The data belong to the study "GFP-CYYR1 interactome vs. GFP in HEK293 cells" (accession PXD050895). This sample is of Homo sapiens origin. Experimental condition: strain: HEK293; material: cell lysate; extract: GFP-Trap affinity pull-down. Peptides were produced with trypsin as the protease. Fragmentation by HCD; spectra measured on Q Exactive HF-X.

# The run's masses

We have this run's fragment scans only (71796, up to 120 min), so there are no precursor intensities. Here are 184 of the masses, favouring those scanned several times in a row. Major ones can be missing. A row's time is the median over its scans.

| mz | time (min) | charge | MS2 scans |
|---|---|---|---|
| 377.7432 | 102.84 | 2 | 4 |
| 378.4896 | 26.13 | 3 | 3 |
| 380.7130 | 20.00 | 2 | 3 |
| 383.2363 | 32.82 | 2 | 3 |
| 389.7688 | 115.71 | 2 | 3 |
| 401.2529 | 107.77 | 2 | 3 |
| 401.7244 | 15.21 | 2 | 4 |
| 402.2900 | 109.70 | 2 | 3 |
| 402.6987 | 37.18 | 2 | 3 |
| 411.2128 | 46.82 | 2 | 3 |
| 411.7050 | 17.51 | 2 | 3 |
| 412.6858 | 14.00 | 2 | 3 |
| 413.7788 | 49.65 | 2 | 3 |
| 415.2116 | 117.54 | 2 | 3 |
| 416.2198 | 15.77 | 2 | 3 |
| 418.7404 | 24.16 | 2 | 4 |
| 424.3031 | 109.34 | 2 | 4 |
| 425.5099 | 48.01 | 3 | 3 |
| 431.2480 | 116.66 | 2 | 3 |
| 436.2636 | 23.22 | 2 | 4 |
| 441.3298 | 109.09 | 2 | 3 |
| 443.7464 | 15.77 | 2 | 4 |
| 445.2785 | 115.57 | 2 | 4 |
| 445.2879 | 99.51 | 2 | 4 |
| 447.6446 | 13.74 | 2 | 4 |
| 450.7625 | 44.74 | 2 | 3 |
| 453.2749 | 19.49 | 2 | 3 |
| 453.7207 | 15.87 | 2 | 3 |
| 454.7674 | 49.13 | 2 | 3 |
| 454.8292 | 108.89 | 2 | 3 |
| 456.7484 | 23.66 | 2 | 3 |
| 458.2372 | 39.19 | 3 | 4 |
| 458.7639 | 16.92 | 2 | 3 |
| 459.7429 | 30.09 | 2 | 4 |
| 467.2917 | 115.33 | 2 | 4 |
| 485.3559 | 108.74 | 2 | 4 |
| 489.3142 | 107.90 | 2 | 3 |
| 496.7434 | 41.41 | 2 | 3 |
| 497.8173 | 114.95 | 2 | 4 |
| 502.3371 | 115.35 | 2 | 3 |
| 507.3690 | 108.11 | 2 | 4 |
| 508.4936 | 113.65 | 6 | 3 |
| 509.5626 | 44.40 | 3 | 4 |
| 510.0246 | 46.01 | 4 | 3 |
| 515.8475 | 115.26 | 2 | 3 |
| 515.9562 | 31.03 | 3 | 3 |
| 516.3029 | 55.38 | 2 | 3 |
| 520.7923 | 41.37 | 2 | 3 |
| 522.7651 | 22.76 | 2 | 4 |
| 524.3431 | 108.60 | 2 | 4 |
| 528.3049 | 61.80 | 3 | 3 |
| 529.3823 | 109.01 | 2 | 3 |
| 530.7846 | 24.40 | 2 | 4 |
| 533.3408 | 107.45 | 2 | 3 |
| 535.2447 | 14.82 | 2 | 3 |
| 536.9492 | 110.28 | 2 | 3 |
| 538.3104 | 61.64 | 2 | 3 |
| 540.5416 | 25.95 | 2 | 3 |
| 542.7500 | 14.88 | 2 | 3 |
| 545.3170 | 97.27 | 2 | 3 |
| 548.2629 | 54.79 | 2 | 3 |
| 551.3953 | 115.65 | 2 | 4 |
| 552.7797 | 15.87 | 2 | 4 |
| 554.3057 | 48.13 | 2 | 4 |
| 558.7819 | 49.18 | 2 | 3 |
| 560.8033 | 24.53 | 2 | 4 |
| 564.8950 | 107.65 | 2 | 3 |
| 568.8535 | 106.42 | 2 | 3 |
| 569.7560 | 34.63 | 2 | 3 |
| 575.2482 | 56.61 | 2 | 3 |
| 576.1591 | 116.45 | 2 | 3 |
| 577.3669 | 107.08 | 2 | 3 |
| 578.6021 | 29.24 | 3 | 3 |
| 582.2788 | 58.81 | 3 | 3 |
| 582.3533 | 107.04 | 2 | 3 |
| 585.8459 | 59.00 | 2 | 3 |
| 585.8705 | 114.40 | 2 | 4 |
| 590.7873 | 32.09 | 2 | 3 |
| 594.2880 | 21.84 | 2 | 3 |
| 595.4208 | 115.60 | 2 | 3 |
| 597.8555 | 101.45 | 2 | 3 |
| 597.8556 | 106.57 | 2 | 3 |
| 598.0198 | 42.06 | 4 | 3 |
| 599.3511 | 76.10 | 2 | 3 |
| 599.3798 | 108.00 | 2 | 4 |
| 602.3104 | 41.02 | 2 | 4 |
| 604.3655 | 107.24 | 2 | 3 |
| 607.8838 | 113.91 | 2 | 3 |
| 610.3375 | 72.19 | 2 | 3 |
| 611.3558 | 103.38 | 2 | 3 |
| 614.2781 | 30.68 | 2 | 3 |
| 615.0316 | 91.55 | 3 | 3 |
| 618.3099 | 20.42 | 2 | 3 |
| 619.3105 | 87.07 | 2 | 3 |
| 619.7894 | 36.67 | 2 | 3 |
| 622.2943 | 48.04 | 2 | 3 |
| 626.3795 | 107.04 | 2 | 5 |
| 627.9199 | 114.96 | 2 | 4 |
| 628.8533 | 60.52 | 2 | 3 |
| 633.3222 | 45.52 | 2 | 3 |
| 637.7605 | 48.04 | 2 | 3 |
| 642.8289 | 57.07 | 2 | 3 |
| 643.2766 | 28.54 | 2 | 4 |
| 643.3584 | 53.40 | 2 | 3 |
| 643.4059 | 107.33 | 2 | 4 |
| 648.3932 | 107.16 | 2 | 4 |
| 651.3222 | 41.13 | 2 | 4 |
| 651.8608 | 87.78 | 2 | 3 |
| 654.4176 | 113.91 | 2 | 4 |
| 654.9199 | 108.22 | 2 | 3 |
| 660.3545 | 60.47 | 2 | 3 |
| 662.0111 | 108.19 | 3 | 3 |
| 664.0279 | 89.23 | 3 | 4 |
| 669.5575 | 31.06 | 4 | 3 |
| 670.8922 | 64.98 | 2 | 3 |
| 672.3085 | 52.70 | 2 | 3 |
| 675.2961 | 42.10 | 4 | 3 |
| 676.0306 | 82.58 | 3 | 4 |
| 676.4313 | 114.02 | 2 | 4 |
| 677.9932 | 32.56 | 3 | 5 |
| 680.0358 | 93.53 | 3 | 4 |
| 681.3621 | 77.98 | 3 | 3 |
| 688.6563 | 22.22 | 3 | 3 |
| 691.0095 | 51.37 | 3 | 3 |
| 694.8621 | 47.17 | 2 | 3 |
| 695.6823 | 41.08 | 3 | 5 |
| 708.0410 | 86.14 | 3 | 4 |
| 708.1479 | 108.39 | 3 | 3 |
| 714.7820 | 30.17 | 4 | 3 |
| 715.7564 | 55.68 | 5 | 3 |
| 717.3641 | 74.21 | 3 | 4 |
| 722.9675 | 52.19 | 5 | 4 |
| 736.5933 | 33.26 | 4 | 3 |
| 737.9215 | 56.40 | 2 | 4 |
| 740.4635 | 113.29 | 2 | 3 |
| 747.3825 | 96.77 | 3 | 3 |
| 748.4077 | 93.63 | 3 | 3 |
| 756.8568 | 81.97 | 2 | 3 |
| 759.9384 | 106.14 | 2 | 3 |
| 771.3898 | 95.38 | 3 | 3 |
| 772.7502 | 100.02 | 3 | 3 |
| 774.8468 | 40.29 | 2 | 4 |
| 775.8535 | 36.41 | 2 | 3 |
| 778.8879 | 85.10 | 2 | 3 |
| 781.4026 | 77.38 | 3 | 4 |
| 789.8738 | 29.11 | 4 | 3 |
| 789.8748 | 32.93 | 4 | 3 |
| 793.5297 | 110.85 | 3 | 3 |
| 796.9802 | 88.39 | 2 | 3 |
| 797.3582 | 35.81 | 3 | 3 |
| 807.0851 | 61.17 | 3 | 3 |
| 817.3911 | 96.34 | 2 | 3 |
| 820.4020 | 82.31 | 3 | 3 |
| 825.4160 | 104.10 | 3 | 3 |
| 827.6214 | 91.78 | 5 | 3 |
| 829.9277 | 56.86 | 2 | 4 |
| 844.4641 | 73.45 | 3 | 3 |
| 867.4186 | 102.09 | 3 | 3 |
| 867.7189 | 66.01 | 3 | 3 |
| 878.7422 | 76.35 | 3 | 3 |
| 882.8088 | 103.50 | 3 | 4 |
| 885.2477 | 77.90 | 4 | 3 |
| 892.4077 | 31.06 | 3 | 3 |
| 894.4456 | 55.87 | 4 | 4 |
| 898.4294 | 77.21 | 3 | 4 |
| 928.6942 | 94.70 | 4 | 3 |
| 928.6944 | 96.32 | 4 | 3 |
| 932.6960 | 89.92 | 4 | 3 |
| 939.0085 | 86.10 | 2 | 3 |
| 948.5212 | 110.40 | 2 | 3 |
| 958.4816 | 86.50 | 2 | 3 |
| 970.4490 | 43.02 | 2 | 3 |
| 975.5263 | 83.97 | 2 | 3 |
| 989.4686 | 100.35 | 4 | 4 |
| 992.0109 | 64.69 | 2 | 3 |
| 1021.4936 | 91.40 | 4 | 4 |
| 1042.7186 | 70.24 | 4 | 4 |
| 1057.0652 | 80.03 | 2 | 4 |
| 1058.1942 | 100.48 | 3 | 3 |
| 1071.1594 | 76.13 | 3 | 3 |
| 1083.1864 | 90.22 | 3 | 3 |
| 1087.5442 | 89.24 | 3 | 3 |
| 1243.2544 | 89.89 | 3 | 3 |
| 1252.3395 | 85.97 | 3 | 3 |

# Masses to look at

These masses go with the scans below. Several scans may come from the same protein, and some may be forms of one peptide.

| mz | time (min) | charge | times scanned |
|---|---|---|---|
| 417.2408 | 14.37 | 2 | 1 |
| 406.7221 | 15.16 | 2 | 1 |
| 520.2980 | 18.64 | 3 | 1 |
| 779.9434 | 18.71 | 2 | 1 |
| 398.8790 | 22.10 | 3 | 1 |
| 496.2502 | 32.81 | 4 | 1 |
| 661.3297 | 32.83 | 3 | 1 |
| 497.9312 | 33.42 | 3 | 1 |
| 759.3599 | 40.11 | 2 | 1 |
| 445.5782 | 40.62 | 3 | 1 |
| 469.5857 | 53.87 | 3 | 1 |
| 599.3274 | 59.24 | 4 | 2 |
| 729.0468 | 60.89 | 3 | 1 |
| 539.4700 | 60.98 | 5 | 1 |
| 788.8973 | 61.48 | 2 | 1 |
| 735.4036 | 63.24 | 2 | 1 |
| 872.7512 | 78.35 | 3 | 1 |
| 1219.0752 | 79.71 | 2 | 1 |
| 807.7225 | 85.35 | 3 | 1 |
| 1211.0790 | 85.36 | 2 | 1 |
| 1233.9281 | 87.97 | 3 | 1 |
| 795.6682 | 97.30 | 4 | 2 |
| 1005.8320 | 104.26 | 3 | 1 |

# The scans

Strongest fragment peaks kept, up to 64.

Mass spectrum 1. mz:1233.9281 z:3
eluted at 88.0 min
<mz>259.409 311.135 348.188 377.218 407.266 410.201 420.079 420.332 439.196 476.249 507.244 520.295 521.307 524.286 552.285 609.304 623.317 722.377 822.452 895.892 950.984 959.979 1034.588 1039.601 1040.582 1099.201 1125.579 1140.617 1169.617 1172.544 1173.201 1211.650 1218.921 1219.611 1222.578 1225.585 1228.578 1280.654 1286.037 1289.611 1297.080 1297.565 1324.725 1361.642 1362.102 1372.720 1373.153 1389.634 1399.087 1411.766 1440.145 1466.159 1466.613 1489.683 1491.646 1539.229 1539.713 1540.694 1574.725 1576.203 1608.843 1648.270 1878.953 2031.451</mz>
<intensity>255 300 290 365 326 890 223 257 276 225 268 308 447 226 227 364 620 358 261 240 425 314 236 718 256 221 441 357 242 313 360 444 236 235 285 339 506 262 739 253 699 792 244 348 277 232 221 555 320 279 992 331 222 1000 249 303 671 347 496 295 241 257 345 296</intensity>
Possible sequences:
* ALGYFAVVTGKGNSSESIEAIREYEEEFFQNSK: 90%
Ions assigned: 348.188 is y3 | 439.196 is int GYFA | 476.249 is y4 | 524.286 is a5 | 552.285 is b5 | 623.317 is b6 | 722.377 is b7 | 1172.544 is y31(3+) | 1297.080 is y22(2+) | 1389.634 is y24(2+) | 1440.145 is y25(2+) | 1489.683 is y26(2+) | 1539.229 is b28(2+) | 1574.725 is y28(2+) | 1648.270 is y29(2+)

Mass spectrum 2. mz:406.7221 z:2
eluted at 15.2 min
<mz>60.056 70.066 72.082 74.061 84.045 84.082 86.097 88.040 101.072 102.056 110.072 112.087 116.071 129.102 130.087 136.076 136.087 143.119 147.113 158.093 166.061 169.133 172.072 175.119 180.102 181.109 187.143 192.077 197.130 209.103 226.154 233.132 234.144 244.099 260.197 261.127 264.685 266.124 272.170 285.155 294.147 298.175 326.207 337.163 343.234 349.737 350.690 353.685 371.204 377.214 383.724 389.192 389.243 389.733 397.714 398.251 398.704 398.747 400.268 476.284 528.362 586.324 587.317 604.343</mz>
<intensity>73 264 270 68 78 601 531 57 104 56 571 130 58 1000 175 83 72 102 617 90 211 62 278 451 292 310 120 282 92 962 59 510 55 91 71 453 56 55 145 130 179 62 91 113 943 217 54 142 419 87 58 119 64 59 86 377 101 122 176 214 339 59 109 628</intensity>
Possible sequences:
* AHQVTTR: 99%
Ions assigned: 72.082 is imm V | 74.061 is imm T | 84.045 is imm Q-17 | 101.072 is imm Q | 110.072 is imm H | 112.087 is imm R-17 | 158.093 is y1-17 | 175.119 is y1 | 181.109 is a2 | 209.103 is b2 | 337.163 is b3 | 371.204 is y6(2+) | 377.214 is y3 | 397.714 is parent-18(2+) | 476.284 is y4 | 587.317 is y5-17 | 604.343 is y5

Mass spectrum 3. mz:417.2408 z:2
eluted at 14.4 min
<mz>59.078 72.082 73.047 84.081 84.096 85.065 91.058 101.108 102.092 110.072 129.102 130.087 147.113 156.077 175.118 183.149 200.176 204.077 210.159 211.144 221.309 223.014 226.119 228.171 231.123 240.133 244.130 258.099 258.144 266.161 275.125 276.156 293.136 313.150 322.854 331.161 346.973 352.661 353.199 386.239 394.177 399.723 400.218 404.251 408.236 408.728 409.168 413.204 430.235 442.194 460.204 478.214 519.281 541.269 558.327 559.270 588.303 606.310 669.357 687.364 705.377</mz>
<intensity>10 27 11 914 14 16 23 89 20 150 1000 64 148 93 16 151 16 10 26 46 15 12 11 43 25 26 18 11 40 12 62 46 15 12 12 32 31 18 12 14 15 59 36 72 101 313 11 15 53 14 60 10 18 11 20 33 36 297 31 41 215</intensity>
Possible sequences:
* KVSDKEK: 99%
Ions assigned: 72.082 is imm V | 84.081 is imm K-17 | 101.108 is a1 | 129.102 is y1-18 | 130.087 is y1-17 | 147.113 is y1 | 200.176 is a2 | 210.159 is b2-18 | 211.144 is b2-17 | 228.171 is b2 | 258.144 is y2-18 | 276.156 is y2 | 313.150 is int SDK-18 | 331.161 is int SDK | 353.199 is y6(2+) | 386.239 is y3-18 | 404.251 is y3 | 408.236 is parent-18(2+) | 408.728 is parent-17(2+) | 413.204 is b4-17 | 430.235 is b4 | 460.204 is int SDKE | 519.281 is y4 | 558.327 is b5 | 588.303 is y5-18 | 606.310 is y5 | 669.357 is b6-18 | 687.364 is b6 | 705.377 is y6

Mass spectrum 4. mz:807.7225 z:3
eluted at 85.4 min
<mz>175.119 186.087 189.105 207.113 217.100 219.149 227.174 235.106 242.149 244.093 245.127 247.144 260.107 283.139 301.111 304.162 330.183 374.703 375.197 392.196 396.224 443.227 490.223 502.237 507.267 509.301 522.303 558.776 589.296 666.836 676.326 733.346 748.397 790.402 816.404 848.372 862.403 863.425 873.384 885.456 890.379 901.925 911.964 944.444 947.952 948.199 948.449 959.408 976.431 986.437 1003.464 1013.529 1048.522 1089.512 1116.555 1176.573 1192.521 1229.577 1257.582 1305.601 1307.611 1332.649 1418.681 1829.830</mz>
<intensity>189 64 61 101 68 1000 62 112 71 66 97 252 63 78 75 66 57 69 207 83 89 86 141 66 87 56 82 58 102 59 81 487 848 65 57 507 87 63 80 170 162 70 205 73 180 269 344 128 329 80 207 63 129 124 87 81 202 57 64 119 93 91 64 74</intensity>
Possible sequences:
* AYMQNPNAIILCIQDGSVDAER: 99%
Ions assigned: 175.119 is y1 | 207.113 is a2 | 217.100 is b2-18 | 235.106 is b2 | 283.139 is int PNA | 301.111 is int QDG | 304.162 is y2 | 330.183 is int ILC | 375.197 is y3 | 396.224 is int PNAI | 490.223 is y4 | 589.296 is y5 | 676.326 is y6 | 733.346 is y7 | 848.372 is y8 | 890.379 is b8 | 959.408 is y9-17 | 976.431 is y9 | 986.437 is b9-17 | 1003.464 is b9 | 1089.512 is y10 | 1116.555 is b10 | 1192.521 is y11 | 1305.601 is y12 | 1332.649 is b12 | 1418.681 is y13

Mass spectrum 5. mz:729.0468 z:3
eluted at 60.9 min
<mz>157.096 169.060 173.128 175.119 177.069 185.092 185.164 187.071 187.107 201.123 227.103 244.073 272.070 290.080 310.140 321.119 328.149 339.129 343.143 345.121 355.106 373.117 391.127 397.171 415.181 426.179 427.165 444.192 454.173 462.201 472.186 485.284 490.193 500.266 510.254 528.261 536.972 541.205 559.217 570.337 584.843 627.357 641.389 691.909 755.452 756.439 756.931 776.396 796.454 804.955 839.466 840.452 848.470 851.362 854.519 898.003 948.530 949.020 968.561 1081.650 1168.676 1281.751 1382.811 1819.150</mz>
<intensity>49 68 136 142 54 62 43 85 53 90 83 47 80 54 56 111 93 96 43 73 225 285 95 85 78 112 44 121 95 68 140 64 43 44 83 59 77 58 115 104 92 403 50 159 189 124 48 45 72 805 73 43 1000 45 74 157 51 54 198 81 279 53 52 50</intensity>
Possible sequences:
* EGCTVSPETISLNVKGPGLQR: 99%
Ions assigned: 157.096 is int SP-28 | 169.060 is b2-18 | 173.128 is int TV-28 | 175.119 is y1 | 185.092 is int SP | 187.071 is b2 | 187.107 is int VS | 201.123 is int TV | 227.103 is int PE | 272.070 is b3-18 | 290.080 is b3 | 310.140 is int PET-18 | 328.149 is int PET | 373.117 is b4-18 | 391.127 is b4 | 415.181 is int SPET | 462.201 is a5 | 472.186 is b5-18 | 490.193 is b5 | 559.217 is b6-18 | 570.337 is y5 | 584.843 is y11(2+) | 627.357 is y6 | 641.389 is y12(2+) | 691.909 is y13(2+) | 755.452 is y7 | 804.955 is y15(2+) | 839.466 is y16-18(2+) | 848.470 is y16(2+) | 854.519 is y8 | 898.003 is y17(2+) | 948.530 is y18(2+) | 968.561 is y9 | 1081.650 is y10 | 1168.676 is y11 | 1281.751 is y12 | 1382.811 is y13

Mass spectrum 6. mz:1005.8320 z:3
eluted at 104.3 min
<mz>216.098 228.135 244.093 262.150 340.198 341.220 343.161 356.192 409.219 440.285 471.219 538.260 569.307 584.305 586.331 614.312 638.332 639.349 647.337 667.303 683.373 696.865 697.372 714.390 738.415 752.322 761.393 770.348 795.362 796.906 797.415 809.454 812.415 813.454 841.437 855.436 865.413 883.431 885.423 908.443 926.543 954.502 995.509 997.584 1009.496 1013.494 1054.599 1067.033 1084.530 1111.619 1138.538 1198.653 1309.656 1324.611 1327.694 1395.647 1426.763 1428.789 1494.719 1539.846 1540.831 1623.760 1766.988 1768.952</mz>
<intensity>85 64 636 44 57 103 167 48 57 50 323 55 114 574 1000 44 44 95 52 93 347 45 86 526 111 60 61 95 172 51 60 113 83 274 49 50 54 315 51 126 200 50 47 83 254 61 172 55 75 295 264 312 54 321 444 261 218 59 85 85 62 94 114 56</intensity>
Possible sequences:
* (-17.03)-QWTDKQLPNKAVEVAWETLQEEFSR: 99%
Ions assigned: 262.150 is y2 | 340.198 is int PNK | 409.219 is y3 | 538.260 is y4 | 638.332 is b11-18(2+) | 639.349 is int PNKAVE | 647.337 is b11(2+) | 667.303 is y5 | 696.865 is b12(2+) | 761.393 is b13(2+) | 770.348 is b6 | 795.362 is y6 | 855.436 is a7 | 865.413 is b7-18 | 883.431 is b7 | 908.443 is y7 | 1009.496 is y8 | 1067.033 is y18(2+) | 1138.538 is y9 | 1324.611 is y10 | 1395.647 is y11 | 1494.719 is y12 | 1623.760 is y13

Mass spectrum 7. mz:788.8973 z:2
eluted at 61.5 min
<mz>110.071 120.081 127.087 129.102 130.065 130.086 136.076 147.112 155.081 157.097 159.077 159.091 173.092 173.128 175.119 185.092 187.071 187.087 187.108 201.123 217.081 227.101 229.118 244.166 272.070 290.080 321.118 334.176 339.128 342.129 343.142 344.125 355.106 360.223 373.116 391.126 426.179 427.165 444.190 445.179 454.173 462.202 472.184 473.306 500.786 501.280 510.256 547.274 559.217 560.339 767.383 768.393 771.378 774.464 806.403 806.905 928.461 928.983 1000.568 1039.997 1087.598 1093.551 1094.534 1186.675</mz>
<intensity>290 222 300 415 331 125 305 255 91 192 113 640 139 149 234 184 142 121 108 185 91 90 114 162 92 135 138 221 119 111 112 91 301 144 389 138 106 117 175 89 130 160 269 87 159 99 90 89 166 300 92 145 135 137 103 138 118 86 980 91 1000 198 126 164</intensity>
Against scan 5, the neutral mass is about 608.34 Da lighter. Recurring here: scan 5's b2, b3 and b4. Shifted by that mass: scan 5's y7 to 147.112 (y1 here), y9 to 360.223 (y3 here), y10 to 473.306 (y4 here), y11 to 560.339 (y5 here), y13 to 774.464 (y7 here).
Possible sequences:
* EGCTVSPETISLNVK: 99%
Ions assigned: 129.102 is y1-18 | 130.086 is y1-17 | 147.112 is y1 | 159.077 is a2 | 187.071 is b2 | 272.070 is b3-18 | 290.080 is b3 | 360.223 is y3 | 373.116 is b4-18 | 391.126 is b4 | 472.184 is b5-18 | 473.306 is y4 | 500.786 is y9(2+) | 559.217 is b6-18 | 560.339 is y5 | 774.464 is y7 | 1000.568 is y9 | 1087.598 is y10 | 1186.675 is y11

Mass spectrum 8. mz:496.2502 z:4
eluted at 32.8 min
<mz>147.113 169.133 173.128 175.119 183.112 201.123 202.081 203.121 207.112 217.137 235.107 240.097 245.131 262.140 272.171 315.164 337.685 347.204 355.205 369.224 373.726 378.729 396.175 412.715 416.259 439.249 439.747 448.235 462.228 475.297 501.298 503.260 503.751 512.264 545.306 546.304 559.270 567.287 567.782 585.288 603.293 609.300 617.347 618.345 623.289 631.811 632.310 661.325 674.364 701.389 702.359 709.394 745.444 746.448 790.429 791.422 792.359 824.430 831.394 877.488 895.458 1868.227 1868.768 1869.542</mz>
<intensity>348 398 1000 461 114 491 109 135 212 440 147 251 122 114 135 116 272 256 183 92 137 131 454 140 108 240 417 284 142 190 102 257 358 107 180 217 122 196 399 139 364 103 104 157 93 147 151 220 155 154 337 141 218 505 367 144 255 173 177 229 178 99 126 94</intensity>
Possible sequences:
* MVRESVEQQADSFKATR: 99%
Ions assigned: 175.119 is y1 | 203.121 is a2 | 347.204 is y3 | 355.205 is y6(2+) | 412.715 is y7(2+) | 448.235 is y8(2+) | 475.297 is y4 | 503.260 is y9-18(2+) | 503.751 is y9-17(2+) | 512.264 is y9(2+) | 567.287 is y10-18(2+) | 567.782 is y10-17(2+) | 585.288 is b5-18 | 603.293 is b5 | 631.811 is y11-18(2+) | 632.310 is y11-17(2+) | 661.325 is parent(3+) | 674.364 is a6 | 702.359 is b6 | 709.394 is y6 | 824.430 is y7 | 831.394 is b7 | 895.458 is y8

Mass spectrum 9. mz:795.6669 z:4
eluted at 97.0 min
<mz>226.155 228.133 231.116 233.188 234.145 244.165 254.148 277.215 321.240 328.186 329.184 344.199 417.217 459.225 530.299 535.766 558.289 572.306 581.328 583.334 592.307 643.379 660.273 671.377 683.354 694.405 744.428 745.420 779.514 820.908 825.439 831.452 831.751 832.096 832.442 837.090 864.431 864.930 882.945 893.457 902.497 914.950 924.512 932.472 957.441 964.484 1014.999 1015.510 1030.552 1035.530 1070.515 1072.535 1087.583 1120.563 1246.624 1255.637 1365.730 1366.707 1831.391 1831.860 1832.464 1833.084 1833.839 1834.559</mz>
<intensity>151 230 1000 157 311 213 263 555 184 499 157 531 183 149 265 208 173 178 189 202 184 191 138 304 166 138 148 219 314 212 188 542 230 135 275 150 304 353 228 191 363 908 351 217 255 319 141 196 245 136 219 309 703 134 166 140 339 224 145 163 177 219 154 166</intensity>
Possible sequences:
* MVLVDLPGVINTVTSGM(+15.99)APDTKETIFSISK: 99%
Ions assigned: 231.116 is b2 | 234.145 is y2 | 254.148 is int PGV | 328.186 is int LVD | 344.199 is b3 | 558.289 is b5 | 581.328 is y5 | 643.379 is a6 | 671.377 is b6 | 683.354 is y12(2+) | 694.405 is y6 | 820.908 is y15(2+) | 825.439 is b8 | 837.090 is y24(3+) | 864.431 is y16(2+) | 864.930 is y16(2+) M+1 | 882.945 is y17-64(2+) | 914.950 is y17(2+) | 924.512 is b9 | 964.484 is y18(2+) | 1014.999 is y19(2+) | 1246.624 is y24-17(2+) | 1365.730 is y12
Likely co-fragmented peptide: NAQM(+15.99)AQSPILLLGGAASTLLQNR, charge 3, m/z 795.10; its peaks: 417.217 is y3 | 530.299 is y4 | 660.273 is b6 | 744.428 is y6 | 902.497 is y8 | 957.441 is b9 | 1087.583 is y11

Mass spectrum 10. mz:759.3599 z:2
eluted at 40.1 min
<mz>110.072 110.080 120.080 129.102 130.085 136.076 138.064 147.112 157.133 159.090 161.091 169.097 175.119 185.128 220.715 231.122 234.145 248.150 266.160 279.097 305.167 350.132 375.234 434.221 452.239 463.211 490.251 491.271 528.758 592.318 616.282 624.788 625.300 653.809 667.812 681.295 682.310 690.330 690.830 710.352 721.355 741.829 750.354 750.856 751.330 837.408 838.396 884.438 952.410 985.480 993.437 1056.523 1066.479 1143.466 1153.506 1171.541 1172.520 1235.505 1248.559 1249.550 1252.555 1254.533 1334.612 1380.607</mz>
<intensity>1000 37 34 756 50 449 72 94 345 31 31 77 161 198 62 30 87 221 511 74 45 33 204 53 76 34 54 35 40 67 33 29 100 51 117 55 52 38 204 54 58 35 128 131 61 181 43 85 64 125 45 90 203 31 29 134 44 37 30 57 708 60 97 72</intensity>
Possible sequences:
* HKWNDFAEDSLR: 99%
Ions assigned: 110.072 is imm H | 120.080 is imm F | 159.090 is imm W | 175.119 is y1 | 248.150 is b2-18 | 266.160 is b2 | 375.234 is y3 | 452.239 is b3 | 682.310 is y11-17(2+) | 690.830 is y11(2+) | 750.354 is parent-18(2+) | 750.856 is parent-18(2+) M+1 | 837.408 is y7 | 1066.479 is y9 | 1252.555 is y10

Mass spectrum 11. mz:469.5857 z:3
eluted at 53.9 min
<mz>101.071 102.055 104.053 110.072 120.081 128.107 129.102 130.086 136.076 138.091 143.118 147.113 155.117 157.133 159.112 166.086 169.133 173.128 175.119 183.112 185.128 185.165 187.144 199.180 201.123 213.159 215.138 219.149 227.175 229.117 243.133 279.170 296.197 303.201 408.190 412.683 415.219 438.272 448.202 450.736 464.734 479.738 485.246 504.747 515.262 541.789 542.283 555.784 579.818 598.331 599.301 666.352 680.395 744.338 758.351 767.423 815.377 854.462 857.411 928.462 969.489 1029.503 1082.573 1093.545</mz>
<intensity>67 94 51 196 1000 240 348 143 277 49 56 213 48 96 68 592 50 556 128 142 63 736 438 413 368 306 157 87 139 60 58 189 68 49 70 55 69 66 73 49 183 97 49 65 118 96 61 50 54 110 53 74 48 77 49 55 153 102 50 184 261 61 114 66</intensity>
Possible sequences:
* VTLSEGPHHVALF: 80%
Ions assigned: 102.055 is imm E | 110.072 is imm H | 120.081 is imm F | 166.086 is y1 | 173.128 is a2 | 183.112 is b2-18 | 201.123 is b2 | 279.170 is y2 | 296.197 is b3-18 | 479.738 is b9(2+) | 542.283 is int PHHVA | 555.784 is b11-18(2+) | 1093.545 is y10

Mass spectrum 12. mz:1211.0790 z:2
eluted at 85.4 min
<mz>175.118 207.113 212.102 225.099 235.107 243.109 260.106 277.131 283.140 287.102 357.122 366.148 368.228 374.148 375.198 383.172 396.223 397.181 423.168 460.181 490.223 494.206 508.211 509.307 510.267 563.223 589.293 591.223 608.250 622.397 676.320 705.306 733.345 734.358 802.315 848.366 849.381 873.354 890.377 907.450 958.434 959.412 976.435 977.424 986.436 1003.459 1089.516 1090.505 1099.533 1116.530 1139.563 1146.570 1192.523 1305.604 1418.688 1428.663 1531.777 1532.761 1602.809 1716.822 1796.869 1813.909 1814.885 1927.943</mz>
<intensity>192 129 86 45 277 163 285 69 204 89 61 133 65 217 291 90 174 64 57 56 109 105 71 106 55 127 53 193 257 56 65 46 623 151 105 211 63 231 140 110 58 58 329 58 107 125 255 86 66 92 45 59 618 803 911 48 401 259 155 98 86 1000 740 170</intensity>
Same neutral mass as scan 4, in a different charge state and at about the same time. The peaks in common include scan 4's y6, y7, y8, y9, y10, y11, y12 and y13.
Possible sequences:
* AYMQNPNAIILCIQDGSVDAER: 99%
Ions assigned: 175.118 is y1 | 207.113 is a2 | 212.102 is int NP | 235.107 is b2 | 243.109 is int QN | 260.106 is int MQ | 283.140 is int PNA | 366.148 is b3 | 374.148 is int MQN | 375.198 is y3 | 396.223 is int PNAI | 397.181 is int NPNA | 423.168 is int YMQ | 460.181 is int CIQD | 490.223 is y4 | 494.206 is b4 | 509.307 is int PNAII | 589.293 is y5 | 591.223 is b5-17 | 608.250 is b5 | 676.320 is y6 | 705.306 is b6 | 733.345 is y7 | 802.315 is b7-17 | 848.366 is y8 | 873.354 is b8-17 | 890.377 is b8 | 907.450 is y17(2+) | 958.434 is y9-18 | 959.412 is y9-17 | 976.435 is y9 | 986.436 is b9-17 | 1003.459 is b9 | 1089.516 is y10 | 1099.533 is b10-17 | 1116.530 is b10 | 1192.523 is y11 | 1305.604 is y12 | 1418.688 is y13 | 1531.777 is y14 | 1602.809 is y15 | 1796.869 is y17-17 | 1813.909 is y17 | 1927.943 is y18

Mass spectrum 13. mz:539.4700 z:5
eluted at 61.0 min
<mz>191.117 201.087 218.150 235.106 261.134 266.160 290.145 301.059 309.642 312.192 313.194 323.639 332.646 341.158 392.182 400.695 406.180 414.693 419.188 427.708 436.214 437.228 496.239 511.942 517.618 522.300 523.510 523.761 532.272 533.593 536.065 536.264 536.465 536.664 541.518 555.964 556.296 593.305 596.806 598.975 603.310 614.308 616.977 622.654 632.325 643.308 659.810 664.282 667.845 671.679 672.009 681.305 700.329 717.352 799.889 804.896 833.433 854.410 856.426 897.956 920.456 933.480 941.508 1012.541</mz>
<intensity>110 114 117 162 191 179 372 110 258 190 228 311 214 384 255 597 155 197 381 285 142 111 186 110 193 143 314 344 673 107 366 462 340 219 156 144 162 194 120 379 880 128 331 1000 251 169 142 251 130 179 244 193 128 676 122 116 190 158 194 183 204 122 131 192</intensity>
Possible sequences:
* HKWNDFAEDSLRVIQHNALEDR: 99%
Ions assigned: 201.087 is int AE | 266.160 is b2 | 290.145 is y2 | 332.646 is b5-17(2+) | 341.158 is b5(2+) | 406.180 is b6-17(2+) | 414.693 is b6(2+) | 419.188 is y3 | 427.708 is y7(2+) | 517.618 is y13(3+) | 532.272 is y4 | 533.593 is b13(3+) | 536.065 is parent-17(5+) | 536.264 is parent-17(5+) M+1 | 536.465 is parent-17(5+) M+2 | 536.664 is parent-17(5+) M+3 | 555.964 is y14(3+) | 556.296 is y14(3+) M+1 | 598.975 is y15(3+) | 603.310 is y5 | 622.654 is y16(3+) | 664.282 is b5-17 | 671.679 is y17(3+) | 672.009 is y17(3+) M+1 | 681.305 is b5 | 700.329 is y6-17 | 717.352 is y6 | 799.889 is b13(2+) | 833.433 is y14(2+) | 854.410 is y7 | 856.426 is b14(2+) | 897.956 is y15(2+) | 920.456 is b15(2+) | 933.480 is y16(2+)

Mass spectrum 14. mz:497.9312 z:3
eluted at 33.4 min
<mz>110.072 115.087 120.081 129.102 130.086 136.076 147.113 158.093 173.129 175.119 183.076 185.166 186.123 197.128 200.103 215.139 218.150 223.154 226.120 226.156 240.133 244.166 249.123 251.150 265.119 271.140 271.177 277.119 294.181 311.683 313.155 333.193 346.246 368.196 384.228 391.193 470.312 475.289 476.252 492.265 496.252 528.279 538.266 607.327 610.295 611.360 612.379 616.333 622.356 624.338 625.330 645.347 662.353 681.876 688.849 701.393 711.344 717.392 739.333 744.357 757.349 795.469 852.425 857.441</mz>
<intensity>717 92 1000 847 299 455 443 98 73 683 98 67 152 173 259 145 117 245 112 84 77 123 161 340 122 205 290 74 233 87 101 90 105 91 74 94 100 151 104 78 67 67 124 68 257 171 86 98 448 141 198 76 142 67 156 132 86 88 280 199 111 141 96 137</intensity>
Possible sequences:
* ELDRNELFEKAK: 99%
Ions assigned: 120.081 is imm F | 129.102 is y1-18 | 130.086 is y1-17 | 147.113 is y1 | 215.139 is a2 | 218.150 is y2 | 249.123 is b4-17(2+) | 311.683 is y5(2+) | 346.246 is y3 | 475.289 is y4 | 476.252 is int FEKA | 496.252 is b4-18 | 610.295 is b5-18 | 616.333 is y10-18(2+) | 622.356 is y5 | 625.330 is y10(2+) | 681.876 is y11(2+) | 739.333 is b6-18 | 757.349 is b6 | 852.425 is b7-18
Likely co-fragmented peptide: HLTDAYFK, charge 2, m/z 497.75; its peaks: 251.150 is b2 | 294.181 is y2 | 528.279 is y4 | 538.266 is b5 | 744.357 is y6 | 857.441 is y7

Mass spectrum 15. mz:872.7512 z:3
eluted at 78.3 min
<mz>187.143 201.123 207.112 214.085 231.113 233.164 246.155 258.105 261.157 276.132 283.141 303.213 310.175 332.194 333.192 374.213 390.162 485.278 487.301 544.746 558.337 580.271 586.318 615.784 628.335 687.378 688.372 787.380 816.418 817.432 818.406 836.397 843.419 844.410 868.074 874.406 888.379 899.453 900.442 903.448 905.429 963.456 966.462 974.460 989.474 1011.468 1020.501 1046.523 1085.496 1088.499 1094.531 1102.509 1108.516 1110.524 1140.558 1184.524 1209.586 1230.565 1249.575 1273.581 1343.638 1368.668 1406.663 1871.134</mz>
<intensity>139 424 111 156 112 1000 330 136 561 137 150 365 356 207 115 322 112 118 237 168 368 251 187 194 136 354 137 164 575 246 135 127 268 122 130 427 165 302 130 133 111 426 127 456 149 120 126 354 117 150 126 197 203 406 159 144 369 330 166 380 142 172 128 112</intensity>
Possible sequences:
* SISDKQQWDAAIYFM(+15.99)EEALQAR: 99%
Ions assigned: 201.123 is b2 | 246.155 is y2 | 258.105 is int DAA | 374.213 is y3 | 487.301 is y4 | 544.746 is b9(2+) | 558.337 is y5 | 580.271 is b10(2+) | 615.784 is b11(2+) | 687.378 is y6 | 787.380 is b7 | 816.418 is y7 | 818.406 is b14-18(2+) | 899.453 is y8-64 | 963.456 is y8 | 1046.523 is y9-64 | 1088.499 is b9 | 1110.524 is y9 | 1209.586 is y10-64 | 1230.565 is b11 | 1273.581 is y10 | 1343.638 is b12 | 1368.668 is y11-18

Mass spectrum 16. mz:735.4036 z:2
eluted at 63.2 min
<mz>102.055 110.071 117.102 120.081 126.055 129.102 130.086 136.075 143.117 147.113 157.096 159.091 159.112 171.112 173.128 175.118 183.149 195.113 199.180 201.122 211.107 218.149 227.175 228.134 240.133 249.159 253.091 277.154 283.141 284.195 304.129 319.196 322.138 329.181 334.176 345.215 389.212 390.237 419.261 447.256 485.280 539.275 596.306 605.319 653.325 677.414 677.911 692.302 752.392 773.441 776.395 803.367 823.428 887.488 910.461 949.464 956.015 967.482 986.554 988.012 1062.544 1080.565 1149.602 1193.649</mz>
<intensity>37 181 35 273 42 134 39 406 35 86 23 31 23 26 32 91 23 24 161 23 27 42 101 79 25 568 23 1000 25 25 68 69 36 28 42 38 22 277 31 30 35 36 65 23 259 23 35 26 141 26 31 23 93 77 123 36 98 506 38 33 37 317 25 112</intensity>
Possible sequences:
* YLILGSAVGGGYTAK: 99%
Ions assigned: 129.102 is y1-18 | 130.086 is y1-17 | 136.075 is imm Y | 143.117 is int LG-28 | 147.113 is y1 | 157.096 is int VG | 171.112 is int LG | 199.180 is int LI-28 | 201.122 is y2-17 | 218.149 is y2 | 227.175 is int LI | 228.134 is int AVG | 249.159 is a2 | 277.154 is b2 | 284.195 is int ILG | 304.129 is int GYT-18 | 319.196 is y3 | 322.138 is int GYT | 329.181 is int LGSA | 390.237 is b3 | 539.275 is y5 | 596.306 is y6 | 653.325 is y7 | 752.392 is y8 | 823.428 is y9 | 910.461 is y10 | 949.464 is y11-18 | 967.482 is y11 | 1080.565 is y12 | 1193.649 is y13

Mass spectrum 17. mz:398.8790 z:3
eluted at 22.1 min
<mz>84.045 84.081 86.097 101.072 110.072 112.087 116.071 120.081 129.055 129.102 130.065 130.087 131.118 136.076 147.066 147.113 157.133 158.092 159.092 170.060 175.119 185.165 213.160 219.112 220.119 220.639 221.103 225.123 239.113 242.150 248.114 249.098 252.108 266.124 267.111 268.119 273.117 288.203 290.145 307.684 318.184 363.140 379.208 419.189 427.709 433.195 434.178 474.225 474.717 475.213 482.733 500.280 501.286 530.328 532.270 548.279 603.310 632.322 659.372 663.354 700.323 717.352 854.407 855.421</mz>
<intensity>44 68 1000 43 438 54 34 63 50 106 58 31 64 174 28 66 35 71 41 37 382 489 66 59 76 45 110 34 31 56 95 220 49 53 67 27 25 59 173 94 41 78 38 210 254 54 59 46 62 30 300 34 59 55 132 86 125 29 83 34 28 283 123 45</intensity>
Compared with scan 13, this peptide measures about 1498.70 Da lighter. Shared peaks include that scan's y2, y3, y4, y5, y6, y7 and y7(2+).
Possible sequences:
* VIQHNALEDR: 99%
Ions assigned: 84.045 is imm E-18 | 86.097 is imm L/I | 101.072 is imm Q | 110.072 is imm H | 112.087 is imm R-17 | 158.092 is y1-17 | 175.119 is y1 | 185.165 is a2 | 213.160 is b2 | 242.150 is int IQ | 252.108 is int HN | 266.124 is int QH | 273.117 is y2-17 | 290.145 is y2 | 379.208 is int IQH | 419.189 is y3 | 427.709 is y7(2+) | 482.733 is y8-18(2+) | 532.270 is y4 | 548.279 is y9(2+) | 603.310 is y5 | 663.354 is b6 | 700.323 is y6-17 | 717.352 is y6 | 854.407 is y7

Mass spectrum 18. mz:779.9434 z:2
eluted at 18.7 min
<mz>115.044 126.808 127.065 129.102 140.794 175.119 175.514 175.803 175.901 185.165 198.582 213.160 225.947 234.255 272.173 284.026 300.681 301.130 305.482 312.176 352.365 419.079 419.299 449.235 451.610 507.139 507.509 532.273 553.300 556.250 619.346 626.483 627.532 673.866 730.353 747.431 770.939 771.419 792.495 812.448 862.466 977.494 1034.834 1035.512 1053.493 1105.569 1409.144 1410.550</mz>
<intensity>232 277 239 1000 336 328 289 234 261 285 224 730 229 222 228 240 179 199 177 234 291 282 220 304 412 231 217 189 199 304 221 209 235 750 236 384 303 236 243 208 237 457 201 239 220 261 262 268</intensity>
Possible sequences:
* LVLQKDDKGIHHR: 99%
Ions assigned: 175.119 is y1 | 185.165 is a2 | 213.160 is b2 | 312.176 is y2 | 449.235 is y3 | 553.300 is y9(2+) | 619.346 is y5 | 673.866 is y11(2+) | 747.431 is y6 | 770.939 is parent-18(2+) | 771.419 is parent-17(2+) | 812.448 is b7 | 862.466 is y7 | 977.494 is y8 | 1105.569 is y9

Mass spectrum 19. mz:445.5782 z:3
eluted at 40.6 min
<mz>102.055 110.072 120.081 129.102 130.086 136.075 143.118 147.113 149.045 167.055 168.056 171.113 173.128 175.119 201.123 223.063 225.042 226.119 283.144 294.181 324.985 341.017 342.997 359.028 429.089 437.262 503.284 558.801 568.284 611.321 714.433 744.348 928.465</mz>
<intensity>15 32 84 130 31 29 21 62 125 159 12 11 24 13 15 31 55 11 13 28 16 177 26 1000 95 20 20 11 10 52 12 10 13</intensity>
Possible sequences:
* LSEGPHHVALFK: 98%
Ions assigned: 102.055 is imm E | 110.072 is imm H | 120.081 is imm F | 129.102 is y1-18 | 130.086 is y1-17 | 147.113 is y1 | 173.128 is a2 | 201.123 is b2 | 294.181 is y2 | 503.284 is y9(2+) | 558.801 is y10-18(2+) | 611.321 is y11(2+) | 714.433 is y6 | 928.465 is b9

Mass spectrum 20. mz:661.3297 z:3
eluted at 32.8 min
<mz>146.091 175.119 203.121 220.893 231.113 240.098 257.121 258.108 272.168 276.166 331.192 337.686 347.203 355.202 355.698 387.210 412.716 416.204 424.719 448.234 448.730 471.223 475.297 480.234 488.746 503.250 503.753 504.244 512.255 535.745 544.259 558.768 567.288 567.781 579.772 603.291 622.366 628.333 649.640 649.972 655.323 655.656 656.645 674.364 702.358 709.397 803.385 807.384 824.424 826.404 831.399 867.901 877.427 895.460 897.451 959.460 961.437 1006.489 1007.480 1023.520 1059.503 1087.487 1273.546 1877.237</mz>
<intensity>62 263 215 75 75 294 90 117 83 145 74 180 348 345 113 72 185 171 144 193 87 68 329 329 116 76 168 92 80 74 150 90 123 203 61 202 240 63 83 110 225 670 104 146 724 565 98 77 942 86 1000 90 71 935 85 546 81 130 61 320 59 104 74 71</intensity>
The same neutral mass as scan 8, in a different charge state and at about the same time. Recurring here: that scan's y3, y4, y6, y6(2+), y7, y7(2+), y8 and y8(2+).
Possible sequences:
* MVRESVEQQADSFKATR: 99%
Ions assigned: 175.119 is y1 | 203.121 is a2 | 231.113 is b2 | 240.098 is int EQ-18 | 258.108 is int EQ | 276.166 is y2 | 347.203 is y3 | 355.202 is y6(2+) | 412.716 is y7(2+) | 416.204 is b7(2+) | 448.234 is y8(2+) | 471.223 is b8-18(2+) | 475.297 is y4 | 480.234 is b8(2+) | 503.753 is y9-17(2+) | 535.745 is b9-17(2+) | 544.259 is b9(2+) | 567.288 is y10-18(2+) | 567.781 is y10-17(2+) | 603.291 is b5 | 622.366 is y5 | 655.323 is parent-18(3+) | 655.656 is parent-17(3+) | 674.364 is a6 | 702.358 is b6 | 709.397 is y6 | 824.424 is y7 | 831.399 is b7 | 895.460 is y8 | 959.460 is b8 | 1006.489 is y9-17 | 1023.520 is y9

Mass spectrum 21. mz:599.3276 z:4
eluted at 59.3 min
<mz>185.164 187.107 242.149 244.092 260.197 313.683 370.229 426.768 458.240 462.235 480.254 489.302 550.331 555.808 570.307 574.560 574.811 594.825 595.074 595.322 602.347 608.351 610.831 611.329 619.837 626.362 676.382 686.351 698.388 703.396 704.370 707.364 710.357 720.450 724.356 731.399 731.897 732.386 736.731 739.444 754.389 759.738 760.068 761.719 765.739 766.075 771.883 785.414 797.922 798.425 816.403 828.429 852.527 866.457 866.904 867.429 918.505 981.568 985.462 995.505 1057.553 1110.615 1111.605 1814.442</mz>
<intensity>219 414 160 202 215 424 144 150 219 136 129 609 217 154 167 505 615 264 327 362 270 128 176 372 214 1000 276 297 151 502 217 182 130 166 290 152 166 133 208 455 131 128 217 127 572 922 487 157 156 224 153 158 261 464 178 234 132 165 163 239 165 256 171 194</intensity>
Possible sequences:
* VSDKEKIDQLQEELLHTQLK: 99%
Ions assigned: 187.107 is b2 | 242.149 is int QL | 244.092 is int DQ | 260.197 is y2 | 313.683 is y5(2+) | 370.229 is y6(2+) | 426.768 is y7(2+) | 458.240 is b8(2+) | 480.254 is int LHTQ | 489.302 is y4 | 555.808 is y9(2+) | 570.307 is b10-17(2+) | 574.560 is y19(4+) | 574.811 is y19(4+) M+1 | 594.825 is parent-18(4+) | 595.074 is parent-17(4+) | 595.322 is parent-17(4+) M+1 | 608.351 is y5-18 | 610.831 is y10-18(2+) | 611.329 is y10-17(2+) | 619.837 is y10(2+) | 626.362 is y5 | 676.382 is y11(2+) | 698.388 is y17(3+) | 707.364 is b12(2+) | 731.399 is y12-18(2+) | 731.897 is y12-17(2+) | 736.731 is y18(3+) | 739.444 is y6 | 765.739 is y19(3+) | 766.075 is y19(3+) M+1 | 771.883 is b13(2+) | 797.922 is y13(2+) | 798.425 is y13(2+) M+1 | 828.429 is b14(2+) | 852.527 is y7 | 918.505 is y15(2+) | 981.568 is y8 | 995.505 is b17-17(2+) | 1110.615 is y9

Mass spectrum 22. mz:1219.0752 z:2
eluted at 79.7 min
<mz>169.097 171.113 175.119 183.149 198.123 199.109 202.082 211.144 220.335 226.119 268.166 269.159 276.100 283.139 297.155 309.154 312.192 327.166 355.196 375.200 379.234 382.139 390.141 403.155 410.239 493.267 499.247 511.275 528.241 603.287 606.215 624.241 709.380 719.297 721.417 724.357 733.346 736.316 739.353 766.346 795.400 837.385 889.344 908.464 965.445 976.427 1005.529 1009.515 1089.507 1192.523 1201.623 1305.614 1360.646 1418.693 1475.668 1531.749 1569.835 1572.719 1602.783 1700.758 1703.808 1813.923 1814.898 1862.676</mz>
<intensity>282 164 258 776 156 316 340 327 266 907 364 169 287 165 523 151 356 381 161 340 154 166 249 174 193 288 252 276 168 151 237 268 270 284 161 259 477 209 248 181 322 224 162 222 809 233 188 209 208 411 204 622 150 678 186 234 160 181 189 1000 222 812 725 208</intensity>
Against scan 4, the neutral mass is about 15.99 Da heavier. Shared peaks include that scan's y1, y3, y7, y9, y10, y11, y12 and y13.
Possible sequences:
* AYM(+15.99)QNPNAIILCIQDGSVDAER: 99%
Ions assigned: 175.119 is y1 | 283.139 is int PNA | 375.200 is y3 | 382.139 is b3 | 390.141 is int M(+15.99)QN | 624.241 is b5 | 733.346 is y7 | 889.344 is b8-17 | 976.427 is y9 | 1089.507 is y10 | 1192.523 is y11 | 1305.614 is y12 | 1418.693 is y13 | 1531.749 is y14 | 1813.923 is y17

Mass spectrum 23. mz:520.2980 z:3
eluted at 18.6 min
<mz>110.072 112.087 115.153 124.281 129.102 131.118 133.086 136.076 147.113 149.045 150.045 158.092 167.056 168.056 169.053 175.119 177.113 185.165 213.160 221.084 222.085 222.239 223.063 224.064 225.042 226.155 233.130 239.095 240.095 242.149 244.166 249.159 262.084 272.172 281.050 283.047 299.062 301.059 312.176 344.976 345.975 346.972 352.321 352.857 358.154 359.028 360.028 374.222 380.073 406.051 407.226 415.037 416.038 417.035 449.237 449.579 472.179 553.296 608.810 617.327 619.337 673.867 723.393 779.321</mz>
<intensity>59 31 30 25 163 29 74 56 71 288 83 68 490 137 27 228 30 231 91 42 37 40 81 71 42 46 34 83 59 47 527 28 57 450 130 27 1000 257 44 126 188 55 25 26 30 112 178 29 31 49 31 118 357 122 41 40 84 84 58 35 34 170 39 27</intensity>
The same neutral mass as scan 18, in a different charge state and at about the same time. The peaks in common include scan 18's b2, y1, y2, y3, y5, y9(2+) and y11(2+).
Possible sequences:
* LVLQKDDKGIHHR: 99%
Ions assigned: 110.072 is imm H | 112.087 is imm R-17 | 158.092 is y1-17 | 175.119 is y1 | 185.165 is a2 | 213.160 is b2 | 312.176 is y2 | 374.222 is y6(2+) | 449.237 is y3 | 449.579 is y11(3+) | 553.296 is y9(2+) | 608.810 is y10-17(2+) | 617.327 is y10(2+) | 619.337 is y5 | 673.867 is y11(2+)

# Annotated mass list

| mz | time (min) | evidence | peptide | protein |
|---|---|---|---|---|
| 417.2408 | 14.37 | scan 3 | KVSDKEK | OPA1 (or a close relative) |
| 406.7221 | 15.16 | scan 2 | AHQVTTR | OPA1 |
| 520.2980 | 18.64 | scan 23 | LVLQKDDKGIHHR | OPA1 |
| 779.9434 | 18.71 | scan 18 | LVLQKDDKGIHHR | OPA1 |
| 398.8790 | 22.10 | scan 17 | VIQHNALEDR | OPA1 |
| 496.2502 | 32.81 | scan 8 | MVRESVEQQADSFKATR | OPA1 |
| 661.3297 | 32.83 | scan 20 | MVRESVEQQADSFKATR | OPA1 |
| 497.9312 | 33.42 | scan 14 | ELDRNELFEKAK | OPA1 |
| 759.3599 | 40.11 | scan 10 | HKWNDFAEDSLR | OPA1 |
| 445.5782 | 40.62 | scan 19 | LSEGPHHVALFK | OPA1 |
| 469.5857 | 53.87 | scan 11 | VTLSEGPHHVALF (uncertain) | OPA1, if the peptide is right |
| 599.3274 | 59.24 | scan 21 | VSDKEKIDQLQEELLHTQLK | OPA1 |
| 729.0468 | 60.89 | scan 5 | EGCTVSPETISLNVKGPGLQR | OPA1 |
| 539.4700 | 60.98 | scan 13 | HKWNDFAEDSLRVIQHNALEDR | OPA1 |
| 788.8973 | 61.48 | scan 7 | EGCTVSPETISLNVK | OPA1 |
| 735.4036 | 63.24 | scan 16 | YLILGSAVGGGYTAK | OPA1 |
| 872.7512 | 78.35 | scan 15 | SISDKQQWDAAIYFM(+15.99)EEALQAR | OPA1 |
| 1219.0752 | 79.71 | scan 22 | AYM(+15.99)QNPNAIILCIQDGSVDAER | OPA1 |
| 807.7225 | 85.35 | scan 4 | AYMQNPNAIILCIQDGSVDAER | OPA1 |
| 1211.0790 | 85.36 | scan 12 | AYMQNPNAIILCIQDGSVDAER | OPA1 |
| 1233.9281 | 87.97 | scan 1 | ALGYFAVVTGKGNSSESIEAIREYEEEFFQNSK | OPA1 |
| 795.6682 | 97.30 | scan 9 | MVLVDLPGVINTVTSGM(+15.99)APDTKETIFSISK | OPA1 |
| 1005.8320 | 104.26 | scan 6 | (-17.03)-QWTDKQLPNKAVEVAWETLQEEFSR | OPA1 |

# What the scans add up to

- Scans 1, 2, 3, 4, 5, 6, 7, 8, 9, 10, 12, 13, 14, 15, 16, 17, 18, 19, 20, 21, 22 and 23: 18 peptides of Dynamin-like GTPase OPA1, mitochondrial (OPA1, O60313). These scans cover residues 102-116, 208-228, 246-258, 331-342, 373-445, 495-527, 536-542, 555-571, 587-598, 659-683 and 712-755 of its 960 residues. 1 of the peptides could also come from a close relative. Scan 11 may belong here too.